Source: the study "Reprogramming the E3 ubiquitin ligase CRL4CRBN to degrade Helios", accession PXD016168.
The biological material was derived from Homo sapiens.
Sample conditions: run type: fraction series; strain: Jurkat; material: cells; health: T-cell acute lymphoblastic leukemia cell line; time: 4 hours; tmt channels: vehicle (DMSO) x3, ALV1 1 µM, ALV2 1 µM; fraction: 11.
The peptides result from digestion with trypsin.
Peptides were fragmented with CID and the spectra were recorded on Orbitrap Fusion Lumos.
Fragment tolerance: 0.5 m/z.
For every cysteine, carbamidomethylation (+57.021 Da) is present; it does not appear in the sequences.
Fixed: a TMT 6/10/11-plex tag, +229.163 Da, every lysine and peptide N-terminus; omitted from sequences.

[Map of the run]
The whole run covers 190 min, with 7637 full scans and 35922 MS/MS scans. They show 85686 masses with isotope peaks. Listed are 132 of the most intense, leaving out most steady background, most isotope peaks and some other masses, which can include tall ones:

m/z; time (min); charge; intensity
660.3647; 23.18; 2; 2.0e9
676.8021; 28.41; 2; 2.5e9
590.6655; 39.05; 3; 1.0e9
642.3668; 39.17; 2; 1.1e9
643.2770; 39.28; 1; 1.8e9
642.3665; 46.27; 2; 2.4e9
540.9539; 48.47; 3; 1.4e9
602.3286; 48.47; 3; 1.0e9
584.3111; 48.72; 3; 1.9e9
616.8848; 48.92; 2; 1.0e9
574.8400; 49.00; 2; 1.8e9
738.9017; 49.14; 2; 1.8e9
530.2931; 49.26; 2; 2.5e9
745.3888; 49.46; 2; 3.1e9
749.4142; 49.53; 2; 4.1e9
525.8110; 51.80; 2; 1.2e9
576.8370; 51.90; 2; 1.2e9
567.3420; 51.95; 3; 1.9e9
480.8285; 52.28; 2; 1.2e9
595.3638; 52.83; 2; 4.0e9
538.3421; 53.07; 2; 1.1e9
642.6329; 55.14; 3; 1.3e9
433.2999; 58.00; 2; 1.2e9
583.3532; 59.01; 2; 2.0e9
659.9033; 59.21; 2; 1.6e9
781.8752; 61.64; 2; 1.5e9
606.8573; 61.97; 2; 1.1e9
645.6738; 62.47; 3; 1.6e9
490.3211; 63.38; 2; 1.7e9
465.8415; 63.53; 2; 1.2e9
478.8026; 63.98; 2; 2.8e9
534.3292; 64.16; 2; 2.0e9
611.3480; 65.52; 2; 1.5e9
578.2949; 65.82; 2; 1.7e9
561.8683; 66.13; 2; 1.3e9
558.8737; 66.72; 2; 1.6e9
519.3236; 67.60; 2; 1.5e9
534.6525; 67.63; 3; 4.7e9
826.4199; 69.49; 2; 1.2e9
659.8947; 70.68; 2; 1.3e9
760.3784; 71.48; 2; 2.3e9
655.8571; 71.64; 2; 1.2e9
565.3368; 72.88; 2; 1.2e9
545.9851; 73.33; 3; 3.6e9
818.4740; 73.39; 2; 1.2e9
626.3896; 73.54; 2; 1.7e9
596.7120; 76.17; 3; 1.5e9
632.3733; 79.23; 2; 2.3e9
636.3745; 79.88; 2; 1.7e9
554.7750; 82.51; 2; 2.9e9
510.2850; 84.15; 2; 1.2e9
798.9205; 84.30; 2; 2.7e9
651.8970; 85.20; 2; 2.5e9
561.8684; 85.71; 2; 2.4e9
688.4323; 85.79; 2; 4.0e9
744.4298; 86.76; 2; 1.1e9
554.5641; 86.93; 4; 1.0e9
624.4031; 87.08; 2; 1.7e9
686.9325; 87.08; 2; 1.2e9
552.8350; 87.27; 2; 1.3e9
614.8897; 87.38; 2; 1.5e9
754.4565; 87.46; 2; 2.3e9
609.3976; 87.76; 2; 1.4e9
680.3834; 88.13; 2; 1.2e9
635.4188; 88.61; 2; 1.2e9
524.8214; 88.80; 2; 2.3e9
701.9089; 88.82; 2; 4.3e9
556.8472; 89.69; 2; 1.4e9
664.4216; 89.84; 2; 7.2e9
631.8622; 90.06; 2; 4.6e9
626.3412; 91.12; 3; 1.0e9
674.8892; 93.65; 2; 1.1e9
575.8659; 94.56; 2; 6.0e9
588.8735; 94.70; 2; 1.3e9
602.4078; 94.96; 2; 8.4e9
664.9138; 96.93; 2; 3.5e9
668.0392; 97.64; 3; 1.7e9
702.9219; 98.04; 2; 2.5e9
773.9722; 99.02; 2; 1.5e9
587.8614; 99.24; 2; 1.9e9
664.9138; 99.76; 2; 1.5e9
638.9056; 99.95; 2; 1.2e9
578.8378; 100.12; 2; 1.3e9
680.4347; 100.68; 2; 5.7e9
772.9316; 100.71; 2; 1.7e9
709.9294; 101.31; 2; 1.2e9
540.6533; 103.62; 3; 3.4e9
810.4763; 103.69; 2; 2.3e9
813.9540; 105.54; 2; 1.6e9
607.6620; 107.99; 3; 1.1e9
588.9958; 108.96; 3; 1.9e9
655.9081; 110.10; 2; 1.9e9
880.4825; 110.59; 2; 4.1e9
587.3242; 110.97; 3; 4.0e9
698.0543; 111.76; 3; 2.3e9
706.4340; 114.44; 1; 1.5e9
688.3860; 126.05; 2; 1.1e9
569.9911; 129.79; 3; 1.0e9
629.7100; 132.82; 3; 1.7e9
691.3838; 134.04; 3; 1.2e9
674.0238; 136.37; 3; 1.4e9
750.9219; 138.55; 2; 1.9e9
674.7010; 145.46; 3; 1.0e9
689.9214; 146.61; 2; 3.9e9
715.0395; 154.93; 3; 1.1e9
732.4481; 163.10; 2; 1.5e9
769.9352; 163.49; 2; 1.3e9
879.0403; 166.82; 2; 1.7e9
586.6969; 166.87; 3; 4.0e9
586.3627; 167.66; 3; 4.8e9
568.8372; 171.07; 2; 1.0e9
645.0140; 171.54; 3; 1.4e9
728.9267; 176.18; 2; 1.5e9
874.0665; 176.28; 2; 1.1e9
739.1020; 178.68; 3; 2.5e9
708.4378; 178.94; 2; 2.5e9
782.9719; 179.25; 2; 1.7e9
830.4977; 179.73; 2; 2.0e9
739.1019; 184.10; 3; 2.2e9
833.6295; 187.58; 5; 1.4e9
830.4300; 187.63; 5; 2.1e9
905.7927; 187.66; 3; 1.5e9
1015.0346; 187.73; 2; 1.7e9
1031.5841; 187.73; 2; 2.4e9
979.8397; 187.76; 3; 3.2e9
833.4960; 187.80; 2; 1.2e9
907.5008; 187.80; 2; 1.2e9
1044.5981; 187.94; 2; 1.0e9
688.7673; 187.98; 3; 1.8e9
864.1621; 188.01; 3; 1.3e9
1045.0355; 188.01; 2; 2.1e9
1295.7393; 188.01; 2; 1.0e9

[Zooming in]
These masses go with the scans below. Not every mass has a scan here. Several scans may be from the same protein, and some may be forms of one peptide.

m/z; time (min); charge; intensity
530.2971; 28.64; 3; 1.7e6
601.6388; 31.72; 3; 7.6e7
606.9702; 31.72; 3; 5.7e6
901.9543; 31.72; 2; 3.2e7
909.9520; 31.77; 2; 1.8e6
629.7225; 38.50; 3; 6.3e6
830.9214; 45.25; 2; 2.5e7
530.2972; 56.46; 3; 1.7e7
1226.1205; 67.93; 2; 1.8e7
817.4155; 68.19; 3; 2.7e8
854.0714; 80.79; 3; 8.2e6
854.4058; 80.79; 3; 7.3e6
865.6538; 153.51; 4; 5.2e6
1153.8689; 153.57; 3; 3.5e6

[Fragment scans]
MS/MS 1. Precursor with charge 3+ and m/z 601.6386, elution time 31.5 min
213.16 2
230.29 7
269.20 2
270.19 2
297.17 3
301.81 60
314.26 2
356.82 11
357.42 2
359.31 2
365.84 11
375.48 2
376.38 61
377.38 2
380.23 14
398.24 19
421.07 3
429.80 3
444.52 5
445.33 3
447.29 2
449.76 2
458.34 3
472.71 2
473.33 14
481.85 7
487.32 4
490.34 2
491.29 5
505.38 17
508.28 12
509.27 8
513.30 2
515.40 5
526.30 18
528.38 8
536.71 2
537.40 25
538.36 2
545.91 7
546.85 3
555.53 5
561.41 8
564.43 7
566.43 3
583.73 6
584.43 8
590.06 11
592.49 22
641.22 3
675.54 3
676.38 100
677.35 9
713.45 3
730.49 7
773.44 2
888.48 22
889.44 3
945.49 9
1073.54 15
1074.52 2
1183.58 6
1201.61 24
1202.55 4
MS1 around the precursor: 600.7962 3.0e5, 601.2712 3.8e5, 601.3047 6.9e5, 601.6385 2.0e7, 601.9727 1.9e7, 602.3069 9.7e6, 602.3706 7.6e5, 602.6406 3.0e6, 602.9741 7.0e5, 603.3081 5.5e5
Possible sequences:
  MEADPDGQQPEK (99%)
Interpreted peaks:
| m/z | ion |
|---|---|
| 376.38 | y_1 |
| 505.38 | y_2 |
| 301.81 | y_3^2 |
| 730.49 | y_4 |
| 365.84 | y_4^2 |
| 429.80 | y_5^2 |
| 458.34 | y_6^2 |
| 564.43 | y_8^2 |
| 490.34 | b_2 |
| 561.41 | b_3 |
| 676.38 | b_4 |
| 773.44 | b_5 |
| 888.48 | b_6 |
| 945.49 | b_7 |
| 473.33 | b_7^2 |
| 1073.54 | b_8 |
| 537.40 | b_8^2 |
| 1201.61 | b_9 |
| 487.32 | y_2-18 |
| 584.43 | y_3-18 |
| 528.38 | b_8-18^2 |
| 1183.58 | b_9-18 |
| 592.49 | b_9-18^2 |
| 377.38 | y_1 13C |
| 677.35 | b_4 13C |
| 889.44 | b_6 13C |
| 1074.52 | b_8 13C |
| 1202.55 | b_9 13C |

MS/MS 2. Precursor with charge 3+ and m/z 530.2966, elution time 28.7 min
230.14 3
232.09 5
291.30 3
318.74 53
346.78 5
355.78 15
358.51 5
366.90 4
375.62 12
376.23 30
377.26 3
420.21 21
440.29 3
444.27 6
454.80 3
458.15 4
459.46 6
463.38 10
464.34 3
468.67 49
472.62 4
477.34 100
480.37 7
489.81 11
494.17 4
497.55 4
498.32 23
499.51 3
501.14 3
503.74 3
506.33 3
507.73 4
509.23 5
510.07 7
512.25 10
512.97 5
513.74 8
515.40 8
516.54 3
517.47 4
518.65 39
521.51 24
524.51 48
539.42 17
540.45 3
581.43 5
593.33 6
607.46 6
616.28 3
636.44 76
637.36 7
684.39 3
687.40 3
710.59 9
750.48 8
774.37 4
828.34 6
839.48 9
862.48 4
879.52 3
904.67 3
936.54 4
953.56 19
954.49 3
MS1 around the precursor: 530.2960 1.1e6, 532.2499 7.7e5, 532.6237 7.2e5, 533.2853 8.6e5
Possible sequences:
  IHTEENPYK (99%)
Interpreted peaks:
| m/z | ion |
|---|---|
| 539.42 | y_2 |
| 636.44 | y_3 |
| 318.74 | y_3^2 |
| 750.48 | y_4 |
| 375.62 | y_4^2 |
| 879.52 | y_5 |
| 440.29 | y_5^2 |
| 480.37 | b_2 |
| 581.43 | b_3 |
| 710.59 | b_4 |
| 355.78 | b_4^2 |
| 839.48 | b_5 |
| 420.21 | b_5^2 |
| 953.56 | b_6 |
| 477.34 | b_6^2 |
| 607.46 | b_8^2 |
| 524.51 | p-18^3 |
| 540.45 | y_2 13C |
| 637.36 | y_3 13C |
| 954.49 | b_6 13C |

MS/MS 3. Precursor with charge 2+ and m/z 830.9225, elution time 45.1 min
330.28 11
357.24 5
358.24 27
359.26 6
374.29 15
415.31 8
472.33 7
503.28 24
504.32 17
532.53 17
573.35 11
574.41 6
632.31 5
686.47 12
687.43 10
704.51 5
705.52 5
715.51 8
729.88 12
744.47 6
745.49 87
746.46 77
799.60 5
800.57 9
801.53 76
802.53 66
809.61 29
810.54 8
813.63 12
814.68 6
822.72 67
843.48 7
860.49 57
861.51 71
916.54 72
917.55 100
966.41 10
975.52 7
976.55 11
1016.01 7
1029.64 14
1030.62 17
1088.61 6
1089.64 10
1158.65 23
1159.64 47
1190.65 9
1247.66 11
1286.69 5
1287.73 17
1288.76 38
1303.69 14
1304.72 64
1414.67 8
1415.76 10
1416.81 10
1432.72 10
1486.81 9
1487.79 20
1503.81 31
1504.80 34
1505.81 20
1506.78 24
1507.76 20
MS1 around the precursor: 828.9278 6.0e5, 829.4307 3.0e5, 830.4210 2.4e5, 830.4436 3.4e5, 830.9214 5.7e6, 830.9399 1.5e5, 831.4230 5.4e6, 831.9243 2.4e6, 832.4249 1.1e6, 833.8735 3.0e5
Possible sequences:
  QGGTLDDLEEQAR (99%)
Interpreted peaks:
| m/z | ion |
|---|---|
| 374.29 | y_3 |
| 503.28 | y_4 |
| 632.31 | y_5 |
| 745.49 | y_6 |
| 860.49 | y_7 |
| 975.52 | y_8 |
| 1088.61 | y_9 |
| 1303.69 | y_12 |
| 358.24 | b_1 |
| 415.31 | b_2 |
| 472.33 | b_3 |
| 573.35 | b_4 |
| 686.47 | b_5 |
| 801.53 | b_6 |
| 916.54 | b_7 |
| 1029.64 | b_8 |
| 1158.65 | b_9 |
| 1287.73 | b_10 |
| 1415.76 | b_11 |
| 1486.81 | b_12 |
| 357.24 | y_3-17 |
| 843.48 | y_7-17 |
| 1286.69 | y_12-17 |
| 330.28 | a_1 |
| 359.26 | b_1 13C |
| 1416.81 | b_11 13C |

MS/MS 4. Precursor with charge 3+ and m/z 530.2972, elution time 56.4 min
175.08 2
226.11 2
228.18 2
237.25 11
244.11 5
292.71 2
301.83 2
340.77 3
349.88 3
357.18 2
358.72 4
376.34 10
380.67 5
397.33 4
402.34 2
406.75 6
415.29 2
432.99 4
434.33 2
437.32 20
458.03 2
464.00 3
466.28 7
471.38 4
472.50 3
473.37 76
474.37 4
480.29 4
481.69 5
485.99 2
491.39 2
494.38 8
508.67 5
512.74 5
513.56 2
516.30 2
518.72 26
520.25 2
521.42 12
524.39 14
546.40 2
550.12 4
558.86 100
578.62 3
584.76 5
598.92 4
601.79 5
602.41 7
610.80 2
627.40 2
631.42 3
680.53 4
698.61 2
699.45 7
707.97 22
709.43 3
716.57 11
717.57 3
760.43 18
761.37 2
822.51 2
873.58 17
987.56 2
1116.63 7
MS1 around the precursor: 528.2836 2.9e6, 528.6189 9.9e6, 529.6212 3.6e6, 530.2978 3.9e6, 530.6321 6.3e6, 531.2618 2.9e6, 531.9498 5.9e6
Possible sequences:
  IGACELNEPK (99%)
Interpreted peaks:
| m/z | ion |
|---|---|
| 376.34 | y_1 |
| 473.37 | y_2 |
| 237.25 | y_2^2 |
| 602.41 | y_3 |
| 716.57 | y_4 |
| 471.38 | b_3 |
| 631.42 | b_4 |
| 760.43 | b_5 |
| 380.67 | b_5^2 |
| 873.58 | b_6 |
| 437.32 | b_6^2 |
| 987.56 | b_7 |
| 494.38 | b_7^2 |
| 1116.63 | b_8 |
| 558.86 | b_8^2 |
| 699.45 | y_4-17 |
| 524.39 | p-18^3 |
| 474.37 | y_2 13C |
| 717.57 | y_4 13C |
| 761.37 | b_5 13C |

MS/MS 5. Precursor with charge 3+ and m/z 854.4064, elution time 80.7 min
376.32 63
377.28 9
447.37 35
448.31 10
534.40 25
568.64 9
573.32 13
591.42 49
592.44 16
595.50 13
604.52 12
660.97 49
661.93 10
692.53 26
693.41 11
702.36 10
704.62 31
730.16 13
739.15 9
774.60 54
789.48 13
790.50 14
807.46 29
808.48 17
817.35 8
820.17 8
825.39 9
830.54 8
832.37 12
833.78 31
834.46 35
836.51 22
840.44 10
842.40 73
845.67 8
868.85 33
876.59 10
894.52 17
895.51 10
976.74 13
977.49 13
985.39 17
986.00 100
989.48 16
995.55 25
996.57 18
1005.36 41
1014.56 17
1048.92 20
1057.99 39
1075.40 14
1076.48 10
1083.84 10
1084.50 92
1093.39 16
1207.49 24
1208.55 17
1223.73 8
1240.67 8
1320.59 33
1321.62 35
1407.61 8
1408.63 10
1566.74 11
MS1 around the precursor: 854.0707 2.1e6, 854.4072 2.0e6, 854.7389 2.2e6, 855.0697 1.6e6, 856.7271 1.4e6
Possible sequences:
  DDIEDGDSMISSATSDTGSAK selected as M+1 (99%)
Interpreted peaks:
| m/z | ion |
|---|---|
| 376.32 | y_1 |
| 447.37 | y_2 |
| 534.40 | y_3 |
| 591.42 | y_4 |
| 692.53 | y_5 |
| 807.46 | y_6 |
| 894.52 | y_7 |
| 995.55 | y_8 |
| 1240.67 | y_11 |
| 573.32 | b_3 |
| 702.36 | b_4 |
| 817.35 | b_5 |
| 989.48 | b_7 |
| 1207.49 | b_9 |
| 1320.59 | b_10 |
| 660.97 | b_10^2 |
| 1407.61 | b_11 |
| 704.62 | b_11^2 |
| 833.78 | b_14^2 |
| 1093.39 | b_20^2 |
| 789.48 | y_6-18 |
| 790.50 | y_6-17 |
| 876.59 | y_7-18 |
| 774.60 | b_13-18^2 |
| 985.39 | b_17^2 or y_18-18^2 |
| 377.28 | y_1 13C |
| 448.31 | y_2 13C |
| 592.44 | y_4 13C |
| 693.41 | y_5 13C |
| 808.48 | y_6 13C |
| 895.51 | y_7 13C |
| 996.57 | y_8 13C |
| 1208.55 | b_9 13C |

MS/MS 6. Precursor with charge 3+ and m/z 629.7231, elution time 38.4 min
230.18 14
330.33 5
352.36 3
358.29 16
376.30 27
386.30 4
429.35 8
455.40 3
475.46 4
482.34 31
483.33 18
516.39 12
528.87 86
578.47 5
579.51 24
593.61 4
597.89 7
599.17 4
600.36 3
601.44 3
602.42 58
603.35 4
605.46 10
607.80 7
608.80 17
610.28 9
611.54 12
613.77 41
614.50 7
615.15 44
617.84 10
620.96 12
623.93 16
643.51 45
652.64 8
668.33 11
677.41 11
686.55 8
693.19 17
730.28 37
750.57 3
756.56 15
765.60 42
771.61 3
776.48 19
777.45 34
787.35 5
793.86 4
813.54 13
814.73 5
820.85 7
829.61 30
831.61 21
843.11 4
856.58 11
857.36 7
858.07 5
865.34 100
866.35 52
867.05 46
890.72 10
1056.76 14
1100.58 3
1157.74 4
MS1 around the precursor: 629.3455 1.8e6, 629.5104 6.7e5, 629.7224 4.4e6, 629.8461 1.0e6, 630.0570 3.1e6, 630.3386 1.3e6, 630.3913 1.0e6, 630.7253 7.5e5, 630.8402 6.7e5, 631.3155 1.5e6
Possible sequences:
  QASITTPKPEK (98%)
Interpreted peaks:
| m/z | ion |
|---|---|
| 376.30 | y_1 |
| 602.42 | y_3 |
| 1056.76 | y_5 |
| 528.87 | y_5^2 |
| 1157.74 | y_6 |
| 579.51 | y_6^2 |
| 686.55 | y_8^2 |
| 730.28 | y_9^2 |
| 765.60 | y_10^2 |
| 358.29 | b_1 |
| 429.35 | b_2 |
| 516.39 | b_3 |
| 831.61 | b_6 |
| 643.51 | b_8^2 |
| 620.96 | y_7-18^2 |
| 813.54 | b_6-18 |
| 330.33 | a_1 |
| 601.44 | a_4 |
| 756.56 | b_10^2 or y_10-18^2 |
| 623.93 | p-18^3 |
| 603.35 | y_3 13C |
| 814.73 | b_6-18 13C |

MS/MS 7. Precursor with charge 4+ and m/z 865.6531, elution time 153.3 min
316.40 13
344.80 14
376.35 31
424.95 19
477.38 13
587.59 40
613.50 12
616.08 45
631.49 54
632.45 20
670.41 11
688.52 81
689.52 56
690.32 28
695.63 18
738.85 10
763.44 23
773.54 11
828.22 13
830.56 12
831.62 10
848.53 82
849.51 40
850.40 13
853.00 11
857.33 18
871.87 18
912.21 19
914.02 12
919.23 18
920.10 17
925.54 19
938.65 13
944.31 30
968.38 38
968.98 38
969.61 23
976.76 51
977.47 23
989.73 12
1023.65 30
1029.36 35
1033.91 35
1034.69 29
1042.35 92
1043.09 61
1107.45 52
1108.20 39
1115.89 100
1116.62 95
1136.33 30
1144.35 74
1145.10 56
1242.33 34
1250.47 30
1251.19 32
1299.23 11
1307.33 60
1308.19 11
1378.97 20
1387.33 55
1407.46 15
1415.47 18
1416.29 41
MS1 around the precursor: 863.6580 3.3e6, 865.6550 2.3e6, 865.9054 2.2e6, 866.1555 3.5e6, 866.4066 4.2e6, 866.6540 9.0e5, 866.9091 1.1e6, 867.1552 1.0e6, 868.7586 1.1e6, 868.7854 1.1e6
Possible sequences:
  SLDQTDMHGDSEYNIM(+15.99)FGPDICGPGTK (85%)
  SLDQTDM(+15.99)HGDSEYNIMFGPDICGPGTK (15%)
Interpreted peaks under the best match:
| m/z | ion |
|---|---|
| 376.35 | y_1 |
| 477.38 | y_2 |
| 631.49 | y_4 |
| 316.40 | y_4^2 |
| 688.52 | y_5 |
| 344.80 | y_5^2 |
| 848.53 | y_6 |
| 424.95 | y_6^2 |
| 587.59 | y_9^2 |
| 616.08 | y_10^2 |
| 773.54 | b_12^2 |
| 912.21 | b_14^2 |
| 968.38 | b_15^2 |
| 1042.35 | b_16^2 |
| 1115.89 | b_17^2 |
| 1144.35 | b_18^2 |
| 1250.47 | b_20^2 |
| 1415.47 | b_23^2 |
| 613.50 | y_4-18 |
| 670.41 | y_5-18 |
| 830.56 | y_6-18 |
| 632.45 | y_4 13C |
| 849.51 | y_6 13C |

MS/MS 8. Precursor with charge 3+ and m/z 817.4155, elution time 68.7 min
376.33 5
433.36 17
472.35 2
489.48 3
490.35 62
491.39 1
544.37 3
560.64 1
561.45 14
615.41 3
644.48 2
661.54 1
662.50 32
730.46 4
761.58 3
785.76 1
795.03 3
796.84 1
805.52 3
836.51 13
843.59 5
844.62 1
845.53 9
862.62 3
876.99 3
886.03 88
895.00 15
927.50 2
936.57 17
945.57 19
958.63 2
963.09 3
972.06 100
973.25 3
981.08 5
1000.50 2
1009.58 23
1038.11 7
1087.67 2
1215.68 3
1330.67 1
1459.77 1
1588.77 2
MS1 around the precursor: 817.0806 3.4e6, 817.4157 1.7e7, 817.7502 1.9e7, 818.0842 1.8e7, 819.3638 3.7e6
Possible sequences:
  GGTVADLDEQDEETVTAGGK (99%)
Interpreted peaks:
| m/z | ion |
|---|---|
| 376.33 | y_1 |
| 433.36 | y_2 |
| 490.35 | y_3 |
| 561.45 | y_4 |
| 662.50 | y_5 |
| 761.58 | y_6 |
| 862.62 | y_7 |
| 615.41 | b_5 |
| 730.46 | b_6 |
| 843.59 | b_7 |
| 958.63 | b_8 |
| 1087.67 | b_9 |
| 1215.68 | b_10 |
| 1330.67 | b_11 |
| 1459.77 | b_12 |
| 1588.77 | b_13 |
| 795.03 | b_13^2 |
| 895.00 | b_15^2 |
| 981.08 | b_17^2 |
| 1009.58 | b_18^2 |
| 1038.11 | b_19^2 |
| 472.35 | y_3-18 |
| 836.51 | b_14-18^2 |
| 886.03 | b_15-18^2 |
| 936.57 | b_16-18^2 |
| 972.06 | b_17-18^2 |
| 845.53 | b_14^2 or y_7-17 |
| 491.39 | y_3 13C |
| 844.62 | b_7 13C |

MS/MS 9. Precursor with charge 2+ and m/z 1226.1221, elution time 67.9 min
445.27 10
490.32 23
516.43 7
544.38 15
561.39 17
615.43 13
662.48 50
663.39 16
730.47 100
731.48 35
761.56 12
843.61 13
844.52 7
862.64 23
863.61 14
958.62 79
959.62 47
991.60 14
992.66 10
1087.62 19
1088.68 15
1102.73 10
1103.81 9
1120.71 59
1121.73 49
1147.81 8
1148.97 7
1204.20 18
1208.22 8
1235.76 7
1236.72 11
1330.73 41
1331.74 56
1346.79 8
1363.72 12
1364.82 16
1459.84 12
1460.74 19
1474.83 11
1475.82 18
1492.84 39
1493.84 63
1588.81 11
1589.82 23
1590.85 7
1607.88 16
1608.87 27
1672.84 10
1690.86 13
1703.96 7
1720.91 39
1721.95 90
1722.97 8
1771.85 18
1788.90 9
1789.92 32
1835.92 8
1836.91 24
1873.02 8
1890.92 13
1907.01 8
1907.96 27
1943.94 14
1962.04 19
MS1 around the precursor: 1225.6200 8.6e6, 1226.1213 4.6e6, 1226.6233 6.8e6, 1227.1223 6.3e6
Possible sequences:
  GGTVADLDEQDEETVTAGGK selected as M+1 (95%)
Interpreted peaks:
| m/z | ion |
|---|---|
| 490.32 | y_3 |
| 561.39 | y_4 |
| 662.48 | y_5 |
| 761.56 | y_6 |
| 862.64 | y_7 |
| 991.60 | y_8 |
| 1120.71 | y_9 |
| 1235.76 | y_10 |
| 1363.72 | y_11 |
| 1492.84 | y_12 |
| 1607.88 | y_13 |
| 1720.91 | y_14 |
| 1835.92 | y_15 |
| 1907.01 | y_16 |
| 445.27 | b_3 |
| 544.38 | b_4 |
| 615.43 | b_5 |
| 730.47 | b_6 |
| 843.61 | b_7 |
| 958.62 | b_8 |
| 1087.62 | b_9 |
| 1330.73 | b_11 |
| 1459.84 | b_12 |
| 1588.81 | b_13 |
| 1788.90 | b_15 |
| 1102.73 | y_9-18 |
| 1346.79 | y_11-17 |
| 1474.83 | y_12-18 |
| 1475.82 | y_12-17 |
| 1589.82 | y_13-18 |
| 1703.96 | y_14-17 |
| 1672.84 | b_14-17 |
| 1771.85 | b_15-17 |
| 1873.02 | b_16-17 |
| 1943.94 | b_17-17 |
| 516.43 | a_4 |
| 663.39 | y_5 13C |
| 731.48 | b_6 13C |
| 863.61 | y_7 13C |
| 959.62 | b_8 13C |
| 992.66 | y_8 13C |
| 1088.68 | b_9 13C |
| 1103.81 | y_9-18 13C |
| 1121.73 | y_9 13C |

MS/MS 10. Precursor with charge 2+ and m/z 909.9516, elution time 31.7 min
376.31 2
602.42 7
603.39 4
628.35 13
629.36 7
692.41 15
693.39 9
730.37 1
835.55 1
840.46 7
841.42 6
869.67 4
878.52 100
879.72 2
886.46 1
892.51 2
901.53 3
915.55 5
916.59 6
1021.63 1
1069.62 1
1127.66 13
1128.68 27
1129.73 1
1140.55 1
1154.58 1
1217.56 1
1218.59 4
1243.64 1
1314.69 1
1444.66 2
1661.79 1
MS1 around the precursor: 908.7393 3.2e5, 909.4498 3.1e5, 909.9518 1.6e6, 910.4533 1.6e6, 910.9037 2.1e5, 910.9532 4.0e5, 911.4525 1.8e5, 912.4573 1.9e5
Relative to scan 1, the neutral mass is about 15.99 Da heavier. Shared peaks include that scan's y_1. Shifted by that mass: scan 1's b_4 to 692.41, b_9 to 1217.56.
Possible sequences:
  M(+15.99)EADPDGQQPEK (99%)
Interpreted peaks:
| m/z | ion |
|---|---|
| 376.31 | y_1 |
| 602.42 | y_3 |
| 915.55 | y_6 |
| 1127.66 | y_8 |
| 692.41 | b_4 |
| 1217.56 | b_9 |
| 1314.69 | b_10 |
| 840.46 | y_5-18 |
| 886.46 | b_6-18 |
| 603.39 | y_3 13C |
| 693.39 | b_4 13C |

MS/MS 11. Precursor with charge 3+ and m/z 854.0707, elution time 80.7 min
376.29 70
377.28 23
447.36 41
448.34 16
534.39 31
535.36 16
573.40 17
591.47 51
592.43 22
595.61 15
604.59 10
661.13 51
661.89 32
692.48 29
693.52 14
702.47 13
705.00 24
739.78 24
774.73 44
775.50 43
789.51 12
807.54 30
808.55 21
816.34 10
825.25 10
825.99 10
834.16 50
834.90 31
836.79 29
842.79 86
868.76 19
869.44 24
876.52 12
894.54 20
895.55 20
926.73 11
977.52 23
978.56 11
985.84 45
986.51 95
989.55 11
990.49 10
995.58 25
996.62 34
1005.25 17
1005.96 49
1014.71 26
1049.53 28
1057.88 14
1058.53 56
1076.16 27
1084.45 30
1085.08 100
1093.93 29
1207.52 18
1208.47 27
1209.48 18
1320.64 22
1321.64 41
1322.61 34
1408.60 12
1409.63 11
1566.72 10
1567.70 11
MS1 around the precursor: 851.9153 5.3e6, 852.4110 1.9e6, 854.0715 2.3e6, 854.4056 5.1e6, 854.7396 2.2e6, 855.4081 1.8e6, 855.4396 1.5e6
Possible sequences:
  DDIEDGDSMISSATSDTGSAK (99%)
Interpreted peaks:
| m/z | ion |
|---|---|
| 376.29 | y_1 |
| 447.36 | y_2 |
| 534.39 | y_3 |
| 591.47 | y_4 |
| 692.48 | y_5 |
| 807.54 | y_6 |
| 894.54 | y_7 |
| 995.58 | y_8 |
| 573.40 | b_3 |
| 702.47 | b_4 |
| 989.55 | b_7 |
| 1207.52 | b_9 |
| 1320.64 | b_10 |
| 661.13 | b_10^2 |
| 834.16 | b_14^2 |
| 985.84 | b_17^2 |
| 789.51 | y_6-18 |
| 876.52 | y_7-18 |
| 977.52 | y_8-18 |
| 1058.53 | b_8-18 |
| 377.28 | y_1 13C |
| 448.34 | y_2 13C |
| 592.43 | y_4 13C |
| 693.52 | y_5 13C |

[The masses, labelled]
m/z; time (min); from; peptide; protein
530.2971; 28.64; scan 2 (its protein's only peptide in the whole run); IHTEENPYK; ZNF761 (or a close relative) (rests on one peptide)
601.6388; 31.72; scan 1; MEADPDGQQPEK; SMARCC1
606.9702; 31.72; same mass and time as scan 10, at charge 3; M(+15.99)EADPDGQQPEK; SMARCC1
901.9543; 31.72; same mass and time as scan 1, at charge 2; MEADPDGQQPEK; SMARCC1
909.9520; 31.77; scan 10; M(+15.99)EADPDGQQPEK; SMARCC1
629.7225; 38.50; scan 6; QASITTPKPEK; a variant or close relative of USP16
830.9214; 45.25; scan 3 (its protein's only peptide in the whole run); QGGTLDDLEEQAR; IKBKB (rests on one peptide)
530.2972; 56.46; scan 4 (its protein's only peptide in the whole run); IGACELNEPK; DHX29 (rests on one peptide)
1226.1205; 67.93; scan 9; GGTVADLDEQDEETVTAGGK selected as M+1; SMARCC1
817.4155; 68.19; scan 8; GGTVADLDEQDEETVTAGGK; SMARCC1
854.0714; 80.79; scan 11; DDIEDGDSMISSATSDTGSAK; PBRM1
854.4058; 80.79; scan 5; DDIEDGDSMISSATSDTGSAK selected as M+1; PBRM1
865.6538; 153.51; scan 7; SLDQTDMHGDSEYNIM(+15.99)FGPDICGPGTK (site uncertain); CALR
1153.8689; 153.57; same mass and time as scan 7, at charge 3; SLDQTDMHGDSEYNIM(+15.99)FGPDICGPGTK (site uncertain); CALR

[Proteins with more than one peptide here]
- Scans 1, 8, 9 and 10: 2 peptides of SWI/SNF complex subunit SMARCC1 (SMARCC1, Q92922). These scans cover residues 402-421 and 781-792 of its 1105 residues.